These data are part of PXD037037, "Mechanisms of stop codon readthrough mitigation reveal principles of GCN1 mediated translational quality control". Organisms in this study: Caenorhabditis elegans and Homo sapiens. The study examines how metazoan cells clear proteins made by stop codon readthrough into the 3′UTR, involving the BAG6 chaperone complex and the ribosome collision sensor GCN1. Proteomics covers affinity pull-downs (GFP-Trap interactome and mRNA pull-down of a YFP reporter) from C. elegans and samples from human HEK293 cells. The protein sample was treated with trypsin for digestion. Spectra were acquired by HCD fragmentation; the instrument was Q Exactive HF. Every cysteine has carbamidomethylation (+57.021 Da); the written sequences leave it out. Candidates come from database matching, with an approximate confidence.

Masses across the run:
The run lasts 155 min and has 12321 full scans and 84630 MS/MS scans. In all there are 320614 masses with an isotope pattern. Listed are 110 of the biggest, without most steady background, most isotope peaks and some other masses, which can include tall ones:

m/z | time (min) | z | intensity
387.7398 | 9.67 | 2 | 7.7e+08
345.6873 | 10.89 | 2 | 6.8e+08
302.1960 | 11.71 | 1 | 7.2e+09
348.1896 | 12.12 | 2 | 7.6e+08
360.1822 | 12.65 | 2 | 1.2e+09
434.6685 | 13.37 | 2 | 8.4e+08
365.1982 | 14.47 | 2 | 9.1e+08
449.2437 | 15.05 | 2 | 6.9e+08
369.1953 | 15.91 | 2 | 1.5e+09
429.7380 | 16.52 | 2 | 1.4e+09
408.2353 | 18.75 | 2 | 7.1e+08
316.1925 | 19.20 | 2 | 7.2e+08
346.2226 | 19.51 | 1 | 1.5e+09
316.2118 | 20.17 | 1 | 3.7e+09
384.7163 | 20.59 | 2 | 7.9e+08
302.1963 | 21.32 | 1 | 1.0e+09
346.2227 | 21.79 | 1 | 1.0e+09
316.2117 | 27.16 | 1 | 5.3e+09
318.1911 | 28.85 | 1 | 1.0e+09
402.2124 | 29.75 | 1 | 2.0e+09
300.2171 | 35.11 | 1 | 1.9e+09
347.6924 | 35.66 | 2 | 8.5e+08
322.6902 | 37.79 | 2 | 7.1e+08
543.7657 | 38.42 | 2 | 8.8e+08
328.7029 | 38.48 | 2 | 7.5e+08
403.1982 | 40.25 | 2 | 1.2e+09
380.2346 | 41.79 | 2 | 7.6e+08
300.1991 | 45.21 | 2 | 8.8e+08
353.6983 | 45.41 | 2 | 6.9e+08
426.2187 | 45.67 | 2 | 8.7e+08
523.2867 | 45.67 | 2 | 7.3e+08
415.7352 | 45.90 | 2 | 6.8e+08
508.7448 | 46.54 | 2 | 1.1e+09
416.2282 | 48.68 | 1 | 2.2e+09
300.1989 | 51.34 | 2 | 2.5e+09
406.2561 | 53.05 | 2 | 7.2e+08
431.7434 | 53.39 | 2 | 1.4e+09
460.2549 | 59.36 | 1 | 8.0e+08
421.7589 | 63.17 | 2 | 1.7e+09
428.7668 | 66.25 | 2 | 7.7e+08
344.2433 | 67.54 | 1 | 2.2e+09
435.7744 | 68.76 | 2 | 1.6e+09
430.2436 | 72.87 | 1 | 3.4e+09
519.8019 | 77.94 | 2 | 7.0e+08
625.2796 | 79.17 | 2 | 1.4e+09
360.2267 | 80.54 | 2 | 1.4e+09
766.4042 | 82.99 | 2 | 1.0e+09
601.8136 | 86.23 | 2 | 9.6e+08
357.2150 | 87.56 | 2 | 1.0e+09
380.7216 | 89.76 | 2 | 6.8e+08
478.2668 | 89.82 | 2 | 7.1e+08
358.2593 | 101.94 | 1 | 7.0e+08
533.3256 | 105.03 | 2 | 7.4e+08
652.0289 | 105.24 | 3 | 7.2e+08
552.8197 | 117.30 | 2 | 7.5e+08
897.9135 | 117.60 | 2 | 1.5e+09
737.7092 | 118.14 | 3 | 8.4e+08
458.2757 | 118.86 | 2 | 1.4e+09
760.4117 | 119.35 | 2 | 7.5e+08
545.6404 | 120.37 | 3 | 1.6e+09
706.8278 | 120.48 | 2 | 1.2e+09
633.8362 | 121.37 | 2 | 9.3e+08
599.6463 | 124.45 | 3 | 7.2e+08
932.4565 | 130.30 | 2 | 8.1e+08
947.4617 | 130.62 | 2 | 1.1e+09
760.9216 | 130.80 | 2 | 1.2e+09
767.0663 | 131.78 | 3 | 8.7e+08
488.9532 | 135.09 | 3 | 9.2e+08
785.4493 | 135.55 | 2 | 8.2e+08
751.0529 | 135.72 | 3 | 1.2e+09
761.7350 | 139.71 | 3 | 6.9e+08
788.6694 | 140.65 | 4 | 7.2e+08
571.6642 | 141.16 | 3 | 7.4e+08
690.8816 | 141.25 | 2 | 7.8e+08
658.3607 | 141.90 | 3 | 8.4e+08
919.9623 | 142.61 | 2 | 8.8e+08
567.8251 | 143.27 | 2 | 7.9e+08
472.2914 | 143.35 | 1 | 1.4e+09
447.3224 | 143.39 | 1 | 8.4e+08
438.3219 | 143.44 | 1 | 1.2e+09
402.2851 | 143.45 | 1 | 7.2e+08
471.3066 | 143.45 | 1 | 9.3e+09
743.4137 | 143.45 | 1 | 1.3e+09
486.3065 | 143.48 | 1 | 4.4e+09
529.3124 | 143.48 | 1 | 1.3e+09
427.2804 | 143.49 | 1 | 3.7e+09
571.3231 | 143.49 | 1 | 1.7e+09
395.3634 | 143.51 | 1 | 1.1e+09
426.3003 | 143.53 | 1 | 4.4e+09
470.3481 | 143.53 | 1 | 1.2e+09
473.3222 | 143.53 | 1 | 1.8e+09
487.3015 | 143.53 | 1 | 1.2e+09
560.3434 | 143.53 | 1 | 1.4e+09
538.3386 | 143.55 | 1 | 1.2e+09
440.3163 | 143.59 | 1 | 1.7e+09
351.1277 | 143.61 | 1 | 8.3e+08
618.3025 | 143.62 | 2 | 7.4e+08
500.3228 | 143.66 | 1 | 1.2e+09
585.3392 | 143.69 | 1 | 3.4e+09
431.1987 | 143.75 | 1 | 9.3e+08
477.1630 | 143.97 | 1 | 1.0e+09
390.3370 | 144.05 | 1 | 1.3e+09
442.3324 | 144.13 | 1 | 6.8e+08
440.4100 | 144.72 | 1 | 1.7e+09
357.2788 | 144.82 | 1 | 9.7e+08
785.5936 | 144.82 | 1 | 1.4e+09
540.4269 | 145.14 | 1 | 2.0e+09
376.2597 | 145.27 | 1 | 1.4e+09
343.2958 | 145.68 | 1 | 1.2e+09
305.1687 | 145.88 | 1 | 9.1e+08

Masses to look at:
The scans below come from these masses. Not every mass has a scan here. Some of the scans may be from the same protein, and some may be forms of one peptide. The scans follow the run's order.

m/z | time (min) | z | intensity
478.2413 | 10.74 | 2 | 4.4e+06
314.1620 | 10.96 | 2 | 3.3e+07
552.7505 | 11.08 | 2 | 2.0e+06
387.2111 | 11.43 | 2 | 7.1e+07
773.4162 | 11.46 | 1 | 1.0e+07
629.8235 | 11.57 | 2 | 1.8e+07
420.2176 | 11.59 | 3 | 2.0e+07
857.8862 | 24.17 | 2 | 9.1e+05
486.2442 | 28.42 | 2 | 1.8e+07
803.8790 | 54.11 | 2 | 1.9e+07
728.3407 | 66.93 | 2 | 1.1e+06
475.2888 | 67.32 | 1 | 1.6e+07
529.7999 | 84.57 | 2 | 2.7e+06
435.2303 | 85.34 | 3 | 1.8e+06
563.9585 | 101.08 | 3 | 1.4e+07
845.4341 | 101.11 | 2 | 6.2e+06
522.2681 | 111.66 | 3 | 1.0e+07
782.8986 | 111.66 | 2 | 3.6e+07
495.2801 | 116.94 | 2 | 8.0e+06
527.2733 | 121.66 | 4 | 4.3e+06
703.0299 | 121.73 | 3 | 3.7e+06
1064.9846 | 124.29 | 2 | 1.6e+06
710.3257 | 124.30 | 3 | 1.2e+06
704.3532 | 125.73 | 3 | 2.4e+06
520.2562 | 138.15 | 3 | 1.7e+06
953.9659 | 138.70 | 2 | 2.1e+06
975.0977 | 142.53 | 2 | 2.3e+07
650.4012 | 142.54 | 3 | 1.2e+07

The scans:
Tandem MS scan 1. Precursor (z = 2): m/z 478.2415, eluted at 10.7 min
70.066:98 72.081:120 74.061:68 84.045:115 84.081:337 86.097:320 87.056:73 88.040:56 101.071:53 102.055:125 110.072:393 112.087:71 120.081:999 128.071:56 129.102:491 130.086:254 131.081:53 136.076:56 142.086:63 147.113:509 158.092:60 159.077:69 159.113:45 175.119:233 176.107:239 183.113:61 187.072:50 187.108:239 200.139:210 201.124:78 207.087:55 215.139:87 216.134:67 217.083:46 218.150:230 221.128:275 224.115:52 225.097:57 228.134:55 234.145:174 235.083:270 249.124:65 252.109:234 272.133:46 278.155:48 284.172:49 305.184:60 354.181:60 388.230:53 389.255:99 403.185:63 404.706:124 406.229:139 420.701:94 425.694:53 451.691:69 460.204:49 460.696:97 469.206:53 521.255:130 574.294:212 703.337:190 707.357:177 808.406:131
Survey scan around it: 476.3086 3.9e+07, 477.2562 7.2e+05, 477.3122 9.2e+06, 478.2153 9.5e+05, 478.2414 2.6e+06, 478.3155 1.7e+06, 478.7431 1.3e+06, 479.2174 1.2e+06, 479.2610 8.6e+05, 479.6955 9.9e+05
Fragment matches: no ion series assigned
Interpretation: unidentified

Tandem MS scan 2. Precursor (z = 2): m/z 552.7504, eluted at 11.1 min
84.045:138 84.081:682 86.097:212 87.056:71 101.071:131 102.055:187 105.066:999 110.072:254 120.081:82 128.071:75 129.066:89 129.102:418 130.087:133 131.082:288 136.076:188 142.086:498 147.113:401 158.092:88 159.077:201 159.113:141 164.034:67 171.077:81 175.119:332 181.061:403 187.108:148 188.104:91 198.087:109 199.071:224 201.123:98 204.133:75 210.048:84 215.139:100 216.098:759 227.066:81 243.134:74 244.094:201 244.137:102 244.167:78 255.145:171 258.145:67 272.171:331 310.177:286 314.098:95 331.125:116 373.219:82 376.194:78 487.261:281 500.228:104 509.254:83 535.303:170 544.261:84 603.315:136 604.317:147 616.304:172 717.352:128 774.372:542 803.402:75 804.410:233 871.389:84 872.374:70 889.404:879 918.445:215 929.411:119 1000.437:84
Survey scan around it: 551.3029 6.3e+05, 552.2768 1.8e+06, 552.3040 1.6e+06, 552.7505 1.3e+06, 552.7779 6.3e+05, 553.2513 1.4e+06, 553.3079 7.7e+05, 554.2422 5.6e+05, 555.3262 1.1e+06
Fragment matches: 84.045 is imm E-H2O; 87.056 is imm N; 101.071 is imm Q; 102.055 is imm E; 158.092 is y1-NH3; 175.119 is y1; 188.104 is a2; 198.087 is b2-H2O; 199.071 is b2-NH3; 216.098 is b2; 255.145 is y2-NH3; 272.171 is y2; 314.098 is b3-NH3; 331.125 is b3; 373.219 is y3; 487.261 is y4; 500.228 is y9-H2O^2; 616.304 is y5; 717.352 is y6; 774.372 is y7; 871.389 is y8-H2O; 872.374 is y8-NH3; 889.404 is y8; 1000.437 is y9-NH3
Interpretation: SQDGTENTPR (confident)
Protein: Ubiquitin carboxyl-terminal hydrolase cyk-3 (cyk-3, Q8WT44)

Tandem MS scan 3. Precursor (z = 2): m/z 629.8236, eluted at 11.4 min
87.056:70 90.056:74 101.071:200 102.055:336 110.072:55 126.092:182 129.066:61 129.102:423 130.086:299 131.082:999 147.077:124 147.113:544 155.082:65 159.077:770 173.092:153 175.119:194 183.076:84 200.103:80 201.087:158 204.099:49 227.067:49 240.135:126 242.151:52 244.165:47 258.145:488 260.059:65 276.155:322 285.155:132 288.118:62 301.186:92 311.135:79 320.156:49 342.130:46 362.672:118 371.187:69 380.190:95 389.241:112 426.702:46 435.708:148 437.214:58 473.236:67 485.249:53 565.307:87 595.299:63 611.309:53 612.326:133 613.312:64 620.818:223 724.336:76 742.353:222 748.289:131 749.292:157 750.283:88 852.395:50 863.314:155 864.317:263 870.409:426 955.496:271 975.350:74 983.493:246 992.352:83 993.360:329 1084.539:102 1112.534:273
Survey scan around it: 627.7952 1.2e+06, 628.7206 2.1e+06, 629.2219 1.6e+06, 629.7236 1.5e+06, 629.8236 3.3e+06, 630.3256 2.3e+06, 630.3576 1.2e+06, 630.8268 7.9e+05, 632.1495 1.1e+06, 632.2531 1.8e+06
Fragment matches: 101.071 is imm Q; 102.055 is a1; 129.102 is y1-H2O; 130.086 is y1-NH3; 147.113 is y1; 173.092 is a2; 183.076 is b2-H2O; 200.103 is internal-AQ; 201.087 is b2; 242.151 is internal-QI; 258.145 is y2-H2O; 276.155 is y2; 311.135 is b3-H2O; 362.672 is b6-H2O^2; 389.241 is y3; 426.702 is b7-H2O^2; 435.708 is b7^2; 485.249 is b4; 565.307 is y9^2; 595.299 is b5-H2O; 613.312 is b5; 620.818 is precursor-H2O^2; 724.336 is b6-H2O; 742.353 is b6; 852.395 is b7-H2O; 870.409 is b7; 955.496 is a8; 983.493 is b8; 1084.539 is a9; 1112.534 is b9
Interpretation: EAQRQEQIEK (confident)
Protein: Lysosome-Related Organelle protein (lro-1, L8E833)

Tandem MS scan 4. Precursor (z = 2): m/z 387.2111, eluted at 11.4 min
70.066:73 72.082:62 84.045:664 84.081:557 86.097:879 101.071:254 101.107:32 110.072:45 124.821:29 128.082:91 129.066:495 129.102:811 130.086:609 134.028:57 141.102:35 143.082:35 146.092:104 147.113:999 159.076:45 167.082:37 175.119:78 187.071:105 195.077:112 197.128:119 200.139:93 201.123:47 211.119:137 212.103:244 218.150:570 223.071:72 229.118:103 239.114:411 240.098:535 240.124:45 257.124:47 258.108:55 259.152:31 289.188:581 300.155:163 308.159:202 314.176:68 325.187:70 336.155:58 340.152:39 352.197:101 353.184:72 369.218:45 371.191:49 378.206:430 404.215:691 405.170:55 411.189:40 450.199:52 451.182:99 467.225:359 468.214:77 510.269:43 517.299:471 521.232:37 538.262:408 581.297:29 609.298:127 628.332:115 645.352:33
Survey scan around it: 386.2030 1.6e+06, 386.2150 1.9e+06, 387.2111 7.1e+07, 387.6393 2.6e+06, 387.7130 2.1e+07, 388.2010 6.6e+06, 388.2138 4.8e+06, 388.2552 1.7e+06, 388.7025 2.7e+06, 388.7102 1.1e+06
Fragment matches: 84.045 is imm Q-NH3; 84.081 is imm K-NH3; 86.097 is imm L/I; 101.071 is a1; 101.107 is imm K; 129.102 is y1-H2O; 130.086 is y1-NH3; 143.082 is internal-AA; 147.113 is y1; 159.076 is internal-DA-CO; 187.071 is internal-DA; 200.139 is y2-H2O; 201.123 is y2-NH3; 218.150 is y2; 229.118 is internal-ID; 239.114 is b2-H2O; 240.098 is b2-NH3; 257.124 is b2; 258.108 is internal-DAA; 259.152 is y5^2; 289.188 is y3; 300.155 is internal-IDA; 314.176 is y6-H2O^2; 352.197 is b3-H2O; 353.184 is b3-NH3; 371.191 is internal-IDAA; 378.206 is precursor-H2O^2; 404.215 is y4; 467.225 is b4-H2O; 468.214 is b4-NH3; 517.299 is y5; 538.262 is b5-H2O; 609.298 is b6-H2O; 628.332 is y6-NH3; 645.352 is y6
Interpretation: QQIDAAK (confident)
Protein: Lysosome-Related Organelle protein (lro-1, L8E833)

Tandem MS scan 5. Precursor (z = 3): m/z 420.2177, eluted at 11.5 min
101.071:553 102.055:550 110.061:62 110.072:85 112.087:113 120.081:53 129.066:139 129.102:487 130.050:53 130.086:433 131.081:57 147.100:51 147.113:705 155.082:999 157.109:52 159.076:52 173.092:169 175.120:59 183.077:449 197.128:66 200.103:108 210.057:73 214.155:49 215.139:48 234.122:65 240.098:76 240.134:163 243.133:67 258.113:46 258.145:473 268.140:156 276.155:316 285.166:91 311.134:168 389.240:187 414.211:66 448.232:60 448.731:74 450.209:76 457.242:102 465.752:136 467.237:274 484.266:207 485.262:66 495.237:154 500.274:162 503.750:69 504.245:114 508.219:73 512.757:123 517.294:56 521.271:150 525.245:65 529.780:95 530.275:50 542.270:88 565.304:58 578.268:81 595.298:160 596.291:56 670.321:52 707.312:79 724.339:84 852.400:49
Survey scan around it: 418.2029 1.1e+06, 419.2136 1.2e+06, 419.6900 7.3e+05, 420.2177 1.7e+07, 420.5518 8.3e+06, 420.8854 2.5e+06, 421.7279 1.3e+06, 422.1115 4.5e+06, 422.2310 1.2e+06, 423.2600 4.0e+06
Same neutral mass as scan 3, at another charge and at about the same time. Recurring here: scan 3's y1, y2, y3 and y9^2.
Fragment matches: 101.071 is imm Q; 102.055 is a1; 112.087 is imm R-NH3; 129.102 is y1-H2O; 130.086 is y1-NH3; 147.113 is y1; 173.092 is a2; 183.077 is b2-H2O; 200.103 is internal-AQ; 215.139 is internal-IE-CO; 234.122 is b4-H2O^2; 243.133 is internal-IE; 258.145 is y2-H2O; 276.155 is y2; 285.166 is internal-QR; 311.134 is b3-H2O; 389.240 is y3; 414.211 is precursor-H2O^3; 457.242 is y7-NH3^2; 465.752 is y7^2; 467.237 is b4-H2O; 484.266 is internal-AQRQ; 500.274 is y4-NH3; 517.294 is y4; 521.271 is y8-NH3^2; 529.780 is y8^2; 542.270 is internal-QRQE; 565.304 is y9^2; 595.298 is b5-H2O; 724.339 is b6-H2O; 852.400 is b7-H2O
Interpretation: EAQRQEQIEK (confident)
Protein: Lysosome-Related Organelle protein (lro-1, L8E833)

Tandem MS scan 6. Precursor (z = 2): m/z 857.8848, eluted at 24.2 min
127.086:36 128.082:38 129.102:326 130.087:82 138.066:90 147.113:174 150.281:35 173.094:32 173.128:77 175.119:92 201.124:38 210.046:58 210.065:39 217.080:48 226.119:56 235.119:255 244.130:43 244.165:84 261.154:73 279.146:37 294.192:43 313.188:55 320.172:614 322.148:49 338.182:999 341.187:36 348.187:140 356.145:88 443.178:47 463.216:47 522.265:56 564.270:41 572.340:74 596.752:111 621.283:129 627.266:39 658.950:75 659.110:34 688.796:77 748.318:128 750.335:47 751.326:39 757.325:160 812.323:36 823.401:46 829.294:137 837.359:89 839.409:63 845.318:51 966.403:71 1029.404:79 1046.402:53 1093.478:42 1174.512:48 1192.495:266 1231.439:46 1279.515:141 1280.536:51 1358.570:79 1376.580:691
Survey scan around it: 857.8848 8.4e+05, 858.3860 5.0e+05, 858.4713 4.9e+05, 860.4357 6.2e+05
Fragment matches: 129.102 is y1-H2O; 130.087 is y1-NH3; 147.113 is y1; 173.128 is a2; 201.124 is b2; 217.080 is internal-ES; 235.119 is internal-HP; 244.130 is y2-NH3; 261.154 is y2; 320.172 is b3-H2O; 322.148 is internal-HPS; 338.182 is b3; 348.187 is y3; 356.145 is internal-PEE; 443.178 is internal-SPEE; 463.216 is y4; 522.265 is b5; 596.752 is y11^2; 621.283 is y6; 627.266 is internal-PSPEES; 688.796 is y13^2; 748.318 is y14-H2O^2; 750.335 is y7; 757.325 is y14^2; 837.359 is y8; 966.403 is y9; 1093.478 is b10; 1192.495 is y11; 1279.515 is y12; 1358.570 is y13-H2O; 1376.580 is y13
Interpretation: SLHPSPEESEGTDSNK picked at isotope +1 (confident)
Protein: Ubiquitin carboxyl-terminal hydrolase cyk-3 (cyk-3, Q8WT44)

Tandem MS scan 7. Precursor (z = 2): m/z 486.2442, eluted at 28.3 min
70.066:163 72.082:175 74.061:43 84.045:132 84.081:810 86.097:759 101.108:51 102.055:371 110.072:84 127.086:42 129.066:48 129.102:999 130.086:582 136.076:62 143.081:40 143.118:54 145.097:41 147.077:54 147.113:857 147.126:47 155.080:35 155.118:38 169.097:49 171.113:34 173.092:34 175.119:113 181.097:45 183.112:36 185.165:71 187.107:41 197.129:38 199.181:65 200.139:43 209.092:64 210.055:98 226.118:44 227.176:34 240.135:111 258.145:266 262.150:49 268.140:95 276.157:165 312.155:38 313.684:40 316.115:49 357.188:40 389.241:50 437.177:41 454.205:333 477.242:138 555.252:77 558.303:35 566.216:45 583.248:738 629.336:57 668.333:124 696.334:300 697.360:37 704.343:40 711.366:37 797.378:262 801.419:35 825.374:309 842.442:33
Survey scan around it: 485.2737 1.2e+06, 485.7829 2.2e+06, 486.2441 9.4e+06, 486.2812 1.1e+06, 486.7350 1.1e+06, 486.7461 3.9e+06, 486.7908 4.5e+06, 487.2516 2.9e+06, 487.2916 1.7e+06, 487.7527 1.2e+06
Fragment matches: 84.045 is a1; 84.081 is imm K-NH3; 86.097 is imm L/I; 101.108 is imm K; 102.055 is imm E; 129.102 is y1-H2O; 130.086 is y1-NH3; 147.113 is y1; 258.145 is y2-H2O; 268.140 is b2; 276.157 is y2; 316.115 is internal-ADE; 389.241 is y3; 437.177 is b4-NH3; 454.205 is b4; 477.242 is precursor-H2O^2; 555.252 is a5; 566.216 is b5-NH3; 583.248 is b5; 668.333 is a6; 696.334 is b6; 704.343 is y6; 797.378 is a7; 825.374 is b7; 842.442 is y7-H2O
Interpretation: [-17.0265]-QRADELEK (probable)
Protein: Lysosome-Related Organelle protein (lro-1, L8E833)

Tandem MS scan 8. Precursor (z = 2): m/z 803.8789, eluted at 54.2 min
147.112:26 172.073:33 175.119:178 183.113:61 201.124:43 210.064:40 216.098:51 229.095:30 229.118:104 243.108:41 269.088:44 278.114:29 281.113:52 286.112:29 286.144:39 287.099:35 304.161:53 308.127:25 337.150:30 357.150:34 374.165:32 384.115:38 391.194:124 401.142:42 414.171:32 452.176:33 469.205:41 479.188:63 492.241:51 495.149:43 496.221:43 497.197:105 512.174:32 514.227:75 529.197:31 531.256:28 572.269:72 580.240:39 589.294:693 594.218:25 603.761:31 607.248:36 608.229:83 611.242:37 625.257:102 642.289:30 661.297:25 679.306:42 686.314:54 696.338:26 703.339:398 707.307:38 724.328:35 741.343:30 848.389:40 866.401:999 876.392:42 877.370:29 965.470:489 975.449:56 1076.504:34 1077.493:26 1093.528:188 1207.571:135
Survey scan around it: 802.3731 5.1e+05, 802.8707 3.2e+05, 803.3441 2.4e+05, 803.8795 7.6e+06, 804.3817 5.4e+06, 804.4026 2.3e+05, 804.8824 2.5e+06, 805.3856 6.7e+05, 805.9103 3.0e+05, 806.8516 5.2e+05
Fragment matches: 172.073 is internal-GN; 175.119 is y1; 201.124 is a2; 229.095 is internal-NN; 229.118 is b2; 243.108 is internal-NQ; 278.114 is internal-YN; 286.112 is internal-GNN; 287.099 is internal-DGN; 304.161 is y2; 357.150 is internal-NNQ; 374.165 is y3-NH3; 391.194 is y3; 401.142 is internal-DGNN; 414.171 is internal-GNNQ; 492.241 is y4; 497.197 is b5-NH3; 514.227 is b5; 572.269 is y5-NH3; 589.294 is y5; 625.257 is b6-NH3; 642.289 is b6; 686.314 is y6-NH3; 703.339 is y6; 724.328 is b7-NH3; 848.389 is y7-H2O; 866.401 is y7; 965.470 is y8; 1076.504 is y9-NH3; 1093.528 is y9; 1207.571 is y10
Interpretation: LDGNNQVYNPTSER (confident)
Protein: Lysosome-Related Organelle protein (lro-1, L8E833)

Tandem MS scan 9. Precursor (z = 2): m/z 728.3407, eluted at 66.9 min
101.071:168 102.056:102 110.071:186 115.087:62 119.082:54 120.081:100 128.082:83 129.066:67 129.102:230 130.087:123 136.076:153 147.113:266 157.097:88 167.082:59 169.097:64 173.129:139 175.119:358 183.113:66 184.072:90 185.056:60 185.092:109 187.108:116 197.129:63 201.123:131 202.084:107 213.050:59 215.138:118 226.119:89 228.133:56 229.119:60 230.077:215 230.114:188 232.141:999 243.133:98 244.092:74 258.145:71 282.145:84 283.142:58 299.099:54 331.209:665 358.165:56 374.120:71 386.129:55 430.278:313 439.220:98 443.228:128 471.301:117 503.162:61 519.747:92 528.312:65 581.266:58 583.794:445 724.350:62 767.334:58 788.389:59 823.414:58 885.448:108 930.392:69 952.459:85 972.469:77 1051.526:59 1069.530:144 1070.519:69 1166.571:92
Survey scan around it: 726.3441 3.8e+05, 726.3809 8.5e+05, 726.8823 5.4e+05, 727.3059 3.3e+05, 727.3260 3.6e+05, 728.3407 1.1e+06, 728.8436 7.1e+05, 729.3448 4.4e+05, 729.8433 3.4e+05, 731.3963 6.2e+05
Fragment matches: 102.056 is imm E; 129.102 is y1-H2O; 130.087 is y1-NH3; 136.076 is imm Y; 147.113 is y1; 202.084 is a2; 213.050 is b2-NH3; 230.077 is b2; 258.145 is y2-H2O; 299.099 is b3-H2O; 386.129 is b4-H2O; 439.220 is y3; 724.350 is y6; 823.414 is y7; 952.459 is y8; 1051.526 is y9
Interpretation: NDSSVEVDAVYEK picked at isotope +1 (confident)
Protein: leucine--tRNA ligase (lars-2, Q23511)

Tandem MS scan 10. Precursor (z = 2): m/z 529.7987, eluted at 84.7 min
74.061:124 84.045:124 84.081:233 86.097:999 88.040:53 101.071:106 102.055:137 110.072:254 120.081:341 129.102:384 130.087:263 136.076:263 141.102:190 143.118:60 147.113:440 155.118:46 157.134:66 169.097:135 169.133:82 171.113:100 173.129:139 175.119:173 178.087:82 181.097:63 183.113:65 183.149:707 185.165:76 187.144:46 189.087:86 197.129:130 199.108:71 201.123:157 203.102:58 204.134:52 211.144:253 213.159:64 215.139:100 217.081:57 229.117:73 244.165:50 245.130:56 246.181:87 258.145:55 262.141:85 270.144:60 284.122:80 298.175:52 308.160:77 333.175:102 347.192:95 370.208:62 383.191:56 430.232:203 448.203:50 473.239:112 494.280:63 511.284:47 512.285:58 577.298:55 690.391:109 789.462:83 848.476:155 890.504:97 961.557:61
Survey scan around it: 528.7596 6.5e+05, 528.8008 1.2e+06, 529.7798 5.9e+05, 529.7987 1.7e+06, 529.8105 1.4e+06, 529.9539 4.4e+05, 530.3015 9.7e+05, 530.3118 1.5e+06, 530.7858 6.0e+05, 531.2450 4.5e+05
Fragment matches: 74.061 is imm T; 84.045 is imm E-H2O; 84.081 is imm K-NH3; 86.097 is imm L/I; 102.055 is imm E; 129.102 is y1-H2O; 130.087 is y1-NH3; 141.102 is a2; 147.113 is y1; 169.097 is b2; 258.145 is y2-H2O; 270.144 is b3; 298.175 is internal-PTV; 347.192 is y3; 494.280 is y9^2; 577.298 is y5; 690.391 is y6; 789.462 is y7; 890.504 is y8
Interpretation: APTVLMVAEK (confident)
Protein: DNA topoisomerase (top-3b, H1UBJ9)

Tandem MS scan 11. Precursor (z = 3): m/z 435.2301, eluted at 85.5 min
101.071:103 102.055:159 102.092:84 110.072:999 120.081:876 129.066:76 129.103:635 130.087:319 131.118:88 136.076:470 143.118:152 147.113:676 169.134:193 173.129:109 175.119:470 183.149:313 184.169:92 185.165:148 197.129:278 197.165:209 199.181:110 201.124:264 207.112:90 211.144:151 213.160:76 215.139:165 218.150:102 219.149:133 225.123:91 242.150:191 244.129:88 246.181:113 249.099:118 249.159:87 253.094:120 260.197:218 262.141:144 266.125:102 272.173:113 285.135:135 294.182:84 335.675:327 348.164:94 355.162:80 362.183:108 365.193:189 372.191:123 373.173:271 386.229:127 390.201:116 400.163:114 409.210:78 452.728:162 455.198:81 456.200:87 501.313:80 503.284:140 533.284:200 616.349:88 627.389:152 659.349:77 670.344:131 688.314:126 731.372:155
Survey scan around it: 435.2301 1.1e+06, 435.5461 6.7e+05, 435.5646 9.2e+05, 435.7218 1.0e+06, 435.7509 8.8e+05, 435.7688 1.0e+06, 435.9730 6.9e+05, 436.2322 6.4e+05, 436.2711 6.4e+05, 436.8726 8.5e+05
Fragment matches: 101.071 is imm Q; 102.055 is imm E; 129.103 is y1-H2O; 130.087 is y1-NH3; 147.113 is y1; 244.129 is b2; 262.141 is y2; 355.162 is b3-H2O; 372.191 is y3-H2O; 373.173 is b3; 390.201 is y3; 503.284 is y4; 688.314 is b6
Interpretation: KDELSDLIQDK (confident)
Protein: Lysosome-Related Organelle protein (lro-1, L8E833)

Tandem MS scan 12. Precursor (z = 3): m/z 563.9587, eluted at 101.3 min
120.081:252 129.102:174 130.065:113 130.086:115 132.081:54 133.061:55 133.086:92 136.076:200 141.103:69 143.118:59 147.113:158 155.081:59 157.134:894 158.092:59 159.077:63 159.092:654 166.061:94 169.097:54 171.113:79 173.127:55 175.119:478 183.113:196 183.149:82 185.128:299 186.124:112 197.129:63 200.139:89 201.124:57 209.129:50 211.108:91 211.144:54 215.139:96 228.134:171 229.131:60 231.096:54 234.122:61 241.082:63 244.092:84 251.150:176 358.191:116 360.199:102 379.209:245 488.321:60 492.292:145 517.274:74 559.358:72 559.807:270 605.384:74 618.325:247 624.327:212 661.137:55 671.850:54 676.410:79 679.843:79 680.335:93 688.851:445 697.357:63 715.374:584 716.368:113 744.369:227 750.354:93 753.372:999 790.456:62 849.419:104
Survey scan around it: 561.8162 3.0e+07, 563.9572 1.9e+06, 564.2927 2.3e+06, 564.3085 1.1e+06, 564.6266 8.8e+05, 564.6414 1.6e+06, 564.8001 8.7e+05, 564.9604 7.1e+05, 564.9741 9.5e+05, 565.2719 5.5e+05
Fragment matches: 120.081 is imm F; 157.134 is a2; 158.092 is y1-NH3; 175.119 is y1; 185.128 is b2; 229.131 is y2-NH3; 244.092 is internal-EN; 360.199 is y3; 559.807 is y9^2; 624.327 is y10^2; 679.843 is y11-H2O^2; 680.335 is y11-NH3^2; 688.851 is y11^2; 744.369 is y12-H2O^2; 750.354 is y6; 753.372 is y12^2; 849.419 is y7
Interpretation: ALEEELRVNFENAR (confident)
Protein: Lysosome-Related Organelle protein (lro-1, L8E833)
Probable co-eluting peptide: IHQILANWPTENVR [z=3] - 251.150 is b2; 379.209 is b3; 492.292 is b4; 517.274 is y4; 618.325 is y5; 676.410 is b6; 715.374 is y6; 790.456 is b7

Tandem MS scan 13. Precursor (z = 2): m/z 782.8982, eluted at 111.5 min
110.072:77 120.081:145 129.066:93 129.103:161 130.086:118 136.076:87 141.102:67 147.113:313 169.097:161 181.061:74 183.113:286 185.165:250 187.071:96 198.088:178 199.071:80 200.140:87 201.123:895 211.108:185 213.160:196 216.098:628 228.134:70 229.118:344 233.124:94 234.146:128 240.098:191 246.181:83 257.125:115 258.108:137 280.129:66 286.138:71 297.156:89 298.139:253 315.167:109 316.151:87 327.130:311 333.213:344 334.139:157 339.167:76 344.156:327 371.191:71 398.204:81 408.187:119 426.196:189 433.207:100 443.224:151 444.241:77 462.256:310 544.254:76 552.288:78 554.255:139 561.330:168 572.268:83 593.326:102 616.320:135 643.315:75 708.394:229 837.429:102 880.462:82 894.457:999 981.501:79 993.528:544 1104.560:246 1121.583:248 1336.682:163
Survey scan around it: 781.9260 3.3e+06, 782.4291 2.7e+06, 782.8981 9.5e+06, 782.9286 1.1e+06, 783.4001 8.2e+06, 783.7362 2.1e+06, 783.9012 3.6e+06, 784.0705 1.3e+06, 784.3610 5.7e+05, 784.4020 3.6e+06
Fragment matches: 120.081 is imm F; 129.103 is y1-H2O; 130.086 is y1-NH3; 147.113 is y1; 187.071 is internal-GE; 198.088 is internal-SQ-H2O; 200.140 is internal-QV-CO; 201.123 is a2; 211.108 is b2-H2O; 216.098 is internal-SQ; 228.134 is internal-QV; 229.118 is b2; 246.181 is y2; 257.125 is internal-QQ; 286.138 is internal-VGE; 297.156 is internal-VSQ-H2O; 298.139 is b3-H2O; 315.167 is internal-VSQ; 316.151 is b3; 333.213 is y3; 334.139 is internal-GEF; 344.156 is internal-SQQ; 426.196 is b4-H2O; 433.207 is internal-VGEF; 443.224 is internal-VSQQ; 444.241 is y4-H2O; 462.256 is y4; 552.288 is y10-H2O^2; 554.255 is b5-H2O; 561.330 is y5; 572.268 is b5; 616.320 is y11-H2O^2; 708.394 is y6; 837.429 is y7; 894.457 is y8; 993.528 is y9; 1104.560 is y10-NH3; 1121.583 is y10; 1336.682 is y12
Interpretation: EVSQQVGEFVESVK (confident)
Protein: Lysosome-Related Organelle protein (lro-1, L8E833)

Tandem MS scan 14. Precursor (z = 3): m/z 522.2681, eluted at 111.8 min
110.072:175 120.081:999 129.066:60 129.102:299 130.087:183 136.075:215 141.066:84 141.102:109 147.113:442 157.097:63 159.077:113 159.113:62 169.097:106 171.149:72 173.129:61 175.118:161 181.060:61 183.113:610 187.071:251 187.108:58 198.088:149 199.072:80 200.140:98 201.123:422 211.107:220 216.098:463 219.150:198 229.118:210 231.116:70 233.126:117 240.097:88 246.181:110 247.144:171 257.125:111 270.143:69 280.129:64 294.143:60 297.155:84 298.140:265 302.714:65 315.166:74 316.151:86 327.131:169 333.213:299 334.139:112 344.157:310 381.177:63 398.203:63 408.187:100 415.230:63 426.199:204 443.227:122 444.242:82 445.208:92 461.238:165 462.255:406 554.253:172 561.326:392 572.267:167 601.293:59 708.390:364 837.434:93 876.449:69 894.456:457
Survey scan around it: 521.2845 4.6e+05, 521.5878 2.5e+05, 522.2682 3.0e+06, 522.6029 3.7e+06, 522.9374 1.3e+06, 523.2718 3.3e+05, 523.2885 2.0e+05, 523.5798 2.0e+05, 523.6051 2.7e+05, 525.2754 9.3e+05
The same neutral mass as scan 13, at another charge and at about the same time. Shared peaks include that scan's y1, y2, y3, y4, y5, y6, y7 and y8.
Fragment matches: 120.081 is imm F; 129.102 is y1-H2O; 130.087 is y1-NH3; 147.113 is y1; 157.097 is internal-VG; 159.077 is internal-GE-CO; 159.113 is internal-VS-CO; 169.097 is internal-VS-H2O; 187.071 is internal-GE; 187.108 is internal-VS; 198.088 is internal-SQ-H2O; 201.123 is a2; 211.107 is b2-H2O; 216.098 is internal-SQ; 219.150 is internal-FV-CO; 229.118 is b2; 246.181 is y2; 247.144 is internal-FV; 257.125 is internal-QQ; 297.155 is internal-VSQ-H2O; 298.140 is b3-H2O; 315.166 is internal-VSQ; 316.151 is b3; 333.213 is y3; 334.139 is internal-GEF; 344.157 is internal-SQQ; 426.199 is b4-H2O; 443.227 is internal-VSQQ; 444.242 is y4-H2O; 462.255 is y4; 554.253 is b5-H2O; 561.326 is y5; 572.267 is b5; 708.390 is y6; 837.434 is y7; 876.449 is y8-H2O; 894.456 is y8
Interpretation: EVSQQVGEFVESVK (confident)
Protein: Lysosome-Related Organelle protein (lro-1, L8E833)

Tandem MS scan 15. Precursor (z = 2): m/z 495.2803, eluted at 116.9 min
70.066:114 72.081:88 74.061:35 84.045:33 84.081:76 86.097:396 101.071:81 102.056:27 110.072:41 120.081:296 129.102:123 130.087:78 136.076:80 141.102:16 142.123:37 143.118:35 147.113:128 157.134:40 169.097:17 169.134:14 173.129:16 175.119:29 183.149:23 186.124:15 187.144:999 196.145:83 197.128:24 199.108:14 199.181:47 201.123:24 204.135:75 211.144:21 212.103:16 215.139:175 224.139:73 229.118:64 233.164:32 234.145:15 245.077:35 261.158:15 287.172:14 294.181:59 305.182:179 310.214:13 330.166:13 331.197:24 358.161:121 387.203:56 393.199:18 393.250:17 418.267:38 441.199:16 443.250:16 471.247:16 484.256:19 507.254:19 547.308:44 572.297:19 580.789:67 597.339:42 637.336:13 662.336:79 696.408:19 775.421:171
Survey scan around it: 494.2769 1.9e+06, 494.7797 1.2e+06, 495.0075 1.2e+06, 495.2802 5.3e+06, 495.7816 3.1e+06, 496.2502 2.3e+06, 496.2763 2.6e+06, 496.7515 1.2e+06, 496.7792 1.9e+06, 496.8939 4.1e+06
Fragment matches: 74.061 is a1; 84.045 is imm E-H2O; 84.081 is imm K-NH3; 86.097 is imm L/I; 102.056 is imm E; 129.102 is y1-H2O; 130.087 is y1-NH3; 147.113 is y1; 186.124 is y2-H2O; 187.144 is a2; 197.128 is b2-H2O; 201.123 is y4-NH3^2; 204.135 is y2; 215.139 is b2; 229.118 is internal-LD; 245.077 is internal-DE; 287.172 is y3-H2O; 305.182 is y3; 310.214 is b3-H2O; 358.161 is internal-LDE; 418.267 is y4; 443.250 is b4; 471.247 is internal-ILDE; 547.308 is y5; 572.297 is b5; 662.336 is y6; 775.421 is y7
Interpretation: TILDEITGK (confident)
Protein: Lysosome-Related Organelle protein (lro-1, L8E833)

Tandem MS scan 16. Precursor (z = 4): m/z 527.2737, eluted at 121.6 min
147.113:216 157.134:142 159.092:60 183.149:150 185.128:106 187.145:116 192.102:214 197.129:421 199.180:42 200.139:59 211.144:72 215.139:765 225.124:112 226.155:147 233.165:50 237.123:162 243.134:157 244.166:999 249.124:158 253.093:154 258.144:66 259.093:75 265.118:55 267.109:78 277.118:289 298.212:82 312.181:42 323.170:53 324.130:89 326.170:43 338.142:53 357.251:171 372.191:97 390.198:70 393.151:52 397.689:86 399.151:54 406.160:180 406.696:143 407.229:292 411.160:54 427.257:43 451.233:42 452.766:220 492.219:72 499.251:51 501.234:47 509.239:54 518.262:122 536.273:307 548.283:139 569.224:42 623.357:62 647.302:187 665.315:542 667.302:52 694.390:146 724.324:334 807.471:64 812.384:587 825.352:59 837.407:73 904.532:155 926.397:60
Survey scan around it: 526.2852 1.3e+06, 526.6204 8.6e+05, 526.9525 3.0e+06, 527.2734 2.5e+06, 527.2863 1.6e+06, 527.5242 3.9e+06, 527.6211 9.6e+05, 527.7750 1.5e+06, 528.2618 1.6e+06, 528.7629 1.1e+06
Fragment matches: 147.113 is y1; 159.092 is imm W; 237.123 is a2; 265.118 is b2; 312.181 is y5^2; 357.251 is y3; 452.766 is y8^2; 623.357 is y5; 694.390 is y6; 807.471 is y7; 904.532 is y8
Interpretation: YTIDHTWDGLPLAHEPIK (probable)
Protein: UPF0462 protein C4orf33 homolog (C33A12.3, Q18357)

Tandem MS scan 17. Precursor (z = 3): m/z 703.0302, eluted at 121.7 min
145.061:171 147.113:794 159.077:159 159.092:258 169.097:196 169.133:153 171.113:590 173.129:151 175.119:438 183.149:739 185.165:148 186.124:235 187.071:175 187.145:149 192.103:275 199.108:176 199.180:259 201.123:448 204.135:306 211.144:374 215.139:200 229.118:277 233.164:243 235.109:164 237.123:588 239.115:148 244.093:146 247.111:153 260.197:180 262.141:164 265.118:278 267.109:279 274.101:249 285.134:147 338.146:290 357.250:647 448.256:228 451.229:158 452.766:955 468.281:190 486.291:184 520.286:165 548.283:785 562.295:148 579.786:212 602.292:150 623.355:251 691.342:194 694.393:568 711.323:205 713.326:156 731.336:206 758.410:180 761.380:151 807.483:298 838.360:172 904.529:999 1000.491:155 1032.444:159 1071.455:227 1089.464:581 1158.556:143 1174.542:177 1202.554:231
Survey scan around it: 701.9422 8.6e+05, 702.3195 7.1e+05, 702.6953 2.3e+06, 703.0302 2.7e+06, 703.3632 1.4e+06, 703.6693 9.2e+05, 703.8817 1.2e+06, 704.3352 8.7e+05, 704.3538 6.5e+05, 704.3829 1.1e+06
Fragment matches: 147.113 is y1; 159.092 is imm W; 171.113 is internal-GL; 183.149 is internal-LP-CO; 187.145 is internal-TI-CO; 201.123 is internal-ID-CO; 211.144 is internal-LP; 215.139 is internal-TI; 229.118 is internal-ID; 237.123 is a2; 239.115 is internal-HT; 247.111 is b2-H2O; 260.197 is y2; 265.118 is b2; 267.109 is internal-HE; 338.146 is internal-AHE; 357.250 is y3; 451.229 is internal-LAHE; 452.766 is y8^2; 468.281 is y4-H2O; 486.291 is y4; 548.283 is internal-PLAHE; 623.355 is y5; 694.393 is y6; 713.326 is b6-H2O; 731.336 is b6; 904.529 is y8; 1032.444 is b8; 1071.455 is b9-H2O; 1089.464 is b9; 1202.554 is b10
Interpretation: YTIDHTWDGLPLAHEPIK picked at isotope +1 (confident)
Protein: UPF0462 protein C4orf33 homolog (C33A12.3, Q18357)

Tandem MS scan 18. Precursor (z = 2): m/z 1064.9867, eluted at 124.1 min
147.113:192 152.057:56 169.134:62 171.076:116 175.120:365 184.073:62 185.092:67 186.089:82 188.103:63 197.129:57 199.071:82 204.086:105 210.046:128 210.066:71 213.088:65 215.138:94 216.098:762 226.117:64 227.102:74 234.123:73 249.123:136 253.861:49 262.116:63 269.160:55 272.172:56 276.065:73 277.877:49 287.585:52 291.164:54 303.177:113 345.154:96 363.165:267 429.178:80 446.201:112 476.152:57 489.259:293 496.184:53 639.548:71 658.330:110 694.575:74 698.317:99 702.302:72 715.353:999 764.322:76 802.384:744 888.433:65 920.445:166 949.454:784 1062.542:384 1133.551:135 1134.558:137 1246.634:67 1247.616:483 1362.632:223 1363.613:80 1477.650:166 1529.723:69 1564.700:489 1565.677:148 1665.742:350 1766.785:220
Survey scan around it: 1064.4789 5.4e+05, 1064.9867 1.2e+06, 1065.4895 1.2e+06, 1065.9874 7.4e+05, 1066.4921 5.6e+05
Fragment matches: 175.120 is y1; 185.092 is internal-SP; 186.089 is internal-GQ; 188.103 is a2; 199.071 is b2-NH3; 216.098 is b2; 227.102 is internal-PE; 234.123 is internal-NF-CO; 249.123 is internal-FT; 262.116 is internal-NF; 303.177 is y2; 345.154 is b3-H2O; 363.165 is b3; 446.201 is b4-H2O; 489.259 is y3; 698.317 is y5-NH3; 715.353 is y5; 802.384 is y6; 949.454 is y7; 1062.542 is y8; 1247.616 is y10; 1362.632 is y11; 1477.650 is y12; 1564.700 is y13; 1665.742 is y14; 1766.785 is y15
Interpretation: TNFTTSDDGQIFSPEWQR (confident)
Protein: DNA topoisomerase (top-3b, H1UBJ9)

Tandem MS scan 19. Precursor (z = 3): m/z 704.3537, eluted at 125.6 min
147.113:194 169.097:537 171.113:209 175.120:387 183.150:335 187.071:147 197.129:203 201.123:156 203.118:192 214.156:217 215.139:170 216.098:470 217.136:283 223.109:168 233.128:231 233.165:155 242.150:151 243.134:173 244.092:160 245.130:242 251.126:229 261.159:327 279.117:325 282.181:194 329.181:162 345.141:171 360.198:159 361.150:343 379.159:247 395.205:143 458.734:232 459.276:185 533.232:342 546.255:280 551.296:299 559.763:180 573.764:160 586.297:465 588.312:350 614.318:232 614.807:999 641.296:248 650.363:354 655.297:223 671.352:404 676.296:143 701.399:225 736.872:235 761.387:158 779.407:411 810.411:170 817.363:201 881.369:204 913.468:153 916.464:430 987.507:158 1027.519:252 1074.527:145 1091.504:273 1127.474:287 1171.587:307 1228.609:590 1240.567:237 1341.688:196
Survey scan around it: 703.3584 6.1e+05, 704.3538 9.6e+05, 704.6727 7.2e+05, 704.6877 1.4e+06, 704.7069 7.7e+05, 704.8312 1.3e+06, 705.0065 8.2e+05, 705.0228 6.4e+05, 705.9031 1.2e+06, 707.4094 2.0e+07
Fragment matches: 175.120 is y1; 251.126 is a2; 279.117 is b2; 588.312 is b5; 671.352 is b6-CH4SO; 676.296 is b12^2; 987.507 is y8; 1074.527 is y9
Interpretation: FMLPVM[+15.9949]KDGSNDEIIDLR picked at isotope +2 (unlikely)
Protein: leucine--tRNA ligase (lars-2, Q23511), if the peptide is right

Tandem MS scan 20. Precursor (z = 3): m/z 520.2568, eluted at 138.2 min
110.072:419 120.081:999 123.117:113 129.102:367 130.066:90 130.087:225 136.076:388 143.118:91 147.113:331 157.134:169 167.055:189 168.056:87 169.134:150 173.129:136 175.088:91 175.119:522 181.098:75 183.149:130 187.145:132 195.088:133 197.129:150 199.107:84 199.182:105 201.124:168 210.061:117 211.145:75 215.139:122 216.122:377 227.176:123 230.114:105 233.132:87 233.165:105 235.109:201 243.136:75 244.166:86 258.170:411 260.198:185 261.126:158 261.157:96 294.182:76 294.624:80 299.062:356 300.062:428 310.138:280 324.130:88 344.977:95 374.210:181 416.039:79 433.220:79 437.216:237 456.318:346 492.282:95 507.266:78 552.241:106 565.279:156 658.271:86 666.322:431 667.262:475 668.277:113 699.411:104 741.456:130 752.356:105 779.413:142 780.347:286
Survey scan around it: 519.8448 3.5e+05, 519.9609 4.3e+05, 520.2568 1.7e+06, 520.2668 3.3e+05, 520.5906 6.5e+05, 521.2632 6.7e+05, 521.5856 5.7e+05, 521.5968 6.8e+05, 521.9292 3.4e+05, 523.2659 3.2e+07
Fragment matches: 110.072 is imm H; 120.081 is imm F; 175.119 is y1; 195.088 is b2; 324.130 is b3; 437.216 is b4; 552.241 is b5; 565.279 is y4; 666.322 is y5; 667.262 is b6; 752.356 is a7; 779.413 is y6; 780.347 is b7
Interpretation: HGELDDILTQFDR (confident)
Protein: Phosphotransferase (hxk-3, Q9N4A5)

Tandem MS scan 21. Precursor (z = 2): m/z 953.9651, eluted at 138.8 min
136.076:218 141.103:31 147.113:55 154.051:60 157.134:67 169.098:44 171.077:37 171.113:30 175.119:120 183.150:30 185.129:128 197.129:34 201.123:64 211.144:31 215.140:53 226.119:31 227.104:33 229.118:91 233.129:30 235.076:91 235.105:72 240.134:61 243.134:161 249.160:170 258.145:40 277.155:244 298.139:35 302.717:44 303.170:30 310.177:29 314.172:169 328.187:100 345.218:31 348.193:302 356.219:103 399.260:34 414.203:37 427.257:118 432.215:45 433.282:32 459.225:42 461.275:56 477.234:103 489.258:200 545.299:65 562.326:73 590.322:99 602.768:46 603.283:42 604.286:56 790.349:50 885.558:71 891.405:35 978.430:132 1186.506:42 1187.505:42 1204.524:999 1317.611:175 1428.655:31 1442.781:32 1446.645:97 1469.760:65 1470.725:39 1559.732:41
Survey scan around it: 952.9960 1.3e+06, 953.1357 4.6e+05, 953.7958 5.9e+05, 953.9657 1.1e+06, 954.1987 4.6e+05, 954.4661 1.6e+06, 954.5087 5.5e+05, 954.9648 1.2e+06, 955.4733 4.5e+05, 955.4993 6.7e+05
Fragment matches: 136.076 is imm Y; 157.134 is internal-AL-CO; 175.119 is y1; 183.150 is internal-LP-CO; 185.129 is internal-AL; 211.144 is internal-LP; 215.140 is internal-LE-CO; 227.104 is internal-PE; 243.134 is internal-LE; 249.160 is a2; 277.155 is b2; 314.172 is internal-ALE; 348.193 is b3; 356.219 is internal-LEL; 427.257 is internal-ALEL; 433.282 is a4; 461.275 is b4; 477.234 is internal-YALE; 489.258 is y3; 562.326 is a5; 590.322 is b5; 602.768 is y10^2; 604.286 is y4; 790.349 is y6; 891.405 is y7; 978.430 is y8; 1186.506 is y10-H2O; 1187.505 is y10-NH3; 1204.524 is y10; 1317.611 is y11; 1428.655 is y12-H2O; 1446.645 is y12; 1559.732 is y13
Interpretation: LYALELPESTGEDQWR (confident)
Protein: Ubiquitin carboxyl-terminal hydrolase cyk-3 (cyk-3, Q8WT44)

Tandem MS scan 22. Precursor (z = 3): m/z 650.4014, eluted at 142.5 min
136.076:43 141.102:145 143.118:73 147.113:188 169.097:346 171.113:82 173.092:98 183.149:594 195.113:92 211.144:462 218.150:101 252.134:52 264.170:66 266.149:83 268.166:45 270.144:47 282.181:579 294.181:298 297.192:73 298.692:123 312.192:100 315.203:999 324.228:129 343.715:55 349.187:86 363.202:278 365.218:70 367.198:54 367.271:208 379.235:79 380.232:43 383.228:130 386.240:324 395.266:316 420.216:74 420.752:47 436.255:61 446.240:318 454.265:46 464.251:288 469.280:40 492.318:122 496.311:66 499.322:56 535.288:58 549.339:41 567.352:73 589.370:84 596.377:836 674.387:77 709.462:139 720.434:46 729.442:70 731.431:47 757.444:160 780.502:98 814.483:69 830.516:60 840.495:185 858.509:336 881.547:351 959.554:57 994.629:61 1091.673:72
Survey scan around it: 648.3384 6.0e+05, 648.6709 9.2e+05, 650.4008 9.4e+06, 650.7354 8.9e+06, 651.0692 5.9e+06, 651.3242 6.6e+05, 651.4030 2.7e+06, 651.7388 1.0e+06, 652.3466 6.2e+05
Fragment matches: 141.102 is a2; 147.113 is y1; 169.097 is b2; 173.092 is internal-AT; 183.149 is internal-PL-CO; 195.113 is internal-PP; 211.144 is internal-PL; 218.150 is y2; 252.134 is internal-PAT-H2O; 264.170 is b3-H2O; 266.149 is internal-PPA; 270.144 is internal-PAT; 282.181 is b3; 294.181 is internal-TPI-H2O; 297.192 is y3-H2O; 298.692 is y6^2; 312.192 is internal-TPI; 315.203 is y3; 324.228 is internal-PLL; 363.202 is internal-PPPA; 367.198 is internal-PPAT; 367.271 is a4; 379.235 is internal-PLAP; 383.228 is internal-ATPI; 386.240 is y4; 395.266 is b4; 464.251 is internal-PPPAT; 492.318 is b5; 496.311 is internal-PITAL; 499.322 is y5; 589.370 is b6; 596.377 is y6; 709.462 is y7; 720.434 is y15-H2O^2; 729.442 is y15^2; 780.502 is y8; 830.516 is a9; 840.495 is b9-H2O; 858.509 is b9; 881.547 is y9; 994.629 is y10; 1091.673 is y11
Interpretation: APLLPPPATPITALPLAPAK (confident)
Protein: Lysosome-Related Organelle protein (lro-1, L8E833)

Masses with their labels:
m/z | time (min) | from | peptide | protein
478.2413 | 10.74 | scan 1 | unlabelled | -
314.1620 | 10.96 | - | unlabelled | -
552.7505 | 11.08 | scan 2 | SQDGTENTPR | cyk-3
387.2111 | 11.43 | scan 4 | QQIDAAK | lro-1
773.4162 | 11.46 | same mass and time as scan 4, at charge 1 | QQIDAAK | lro-1
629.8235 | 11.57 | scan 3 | EAQRQEQIEK | lro-1
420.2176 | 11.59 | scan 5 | EAQRQEQIEK | lro-1
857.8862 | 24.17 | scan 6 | SLHPSPEESEGTDSNK picked at isotope +1 | cyk-3
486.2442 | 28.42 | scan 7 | [-17.0265]-QRADELEK | lro-1
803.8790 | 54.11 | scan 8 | LDGNNQVYNPTSER | lro-1
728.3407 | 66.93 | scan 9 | NDSSVEVDAVYEK picked at isotope +1 | lars-2
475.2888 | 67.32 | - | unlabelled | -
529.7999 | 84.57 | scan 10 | APTVLMVAEK | top-3b
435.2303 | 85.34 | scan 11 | KDELSDLIQDK | lro-1
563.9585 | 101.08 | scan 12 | ALEEELRVNFENAR | lro-1
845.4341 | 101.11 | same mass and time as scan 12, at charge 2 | ALEEELRVNFENAR | lro-1
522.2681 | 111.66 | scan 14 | EVSQQVGEFVESVK | lro-1
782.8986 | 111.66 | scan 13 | EVSQQVGEFVESVK | lro-1
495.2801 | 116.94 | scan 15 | TILDEITGK | lro-1
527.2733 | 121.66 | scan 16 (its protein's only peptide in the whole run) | YTIDHTWDGLPLAHEPIK | C33A12.3 (rests on one peptide)
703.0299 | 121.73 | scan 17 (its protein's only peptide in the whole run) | YTIDHTWDGLPLAHEPIK picked at isotope +1 | C33A12.3 (rests on one peptide)
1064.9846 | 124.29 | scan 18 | TNFTTSDDGQIFSPEWQR | top-3b
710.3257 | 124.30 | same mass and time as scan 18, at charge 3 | TNFTTSDDGQIFSPEWQR | top-3b
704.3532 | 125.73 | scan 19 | FMLPVM[+15.9949]KDGSNDEIIDLR picked at isotope +2 (only a guess) | lars-2, if the peptide is right
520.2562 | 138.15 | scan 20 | HGELDDILTQFDR | hxk-3
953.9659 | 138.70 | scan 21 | LYALELPESTGEDQWR | cyk-3
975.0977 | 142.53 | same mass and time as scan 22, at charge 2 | APLLPPPATPITALPLAPAK | lro-1
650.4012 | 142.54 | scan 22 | APLLPPPATPITALPLAPAK | lro-1

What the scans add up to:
- Scans 2, 6 and 21: 3 peptides of Ubiquitin carboxyl-terminal hydrolase cyk-3 (cyk-3, Q8WT44). These scans cover residues 439-448, 684-699 and 857-872 of its 1178 residues.
- Scans 3, 4, 5, 7, 8, 11, 12, 13, 14, 15 and 22: 9 peptides of Lysosome-Related Organelle protein (lro-1, L8E833). These scans cover residues 38-51, 78-85, 107-120, 153-162, 179-185, 264-274, 322-330 and 368-401 of its 406 residues.
- Scans 10 and 18: 2 peptides of DNA topoisomerase (top-3b, H1UBJ9). These scans cover residues 2-11 and 246-263 of its 869 residues.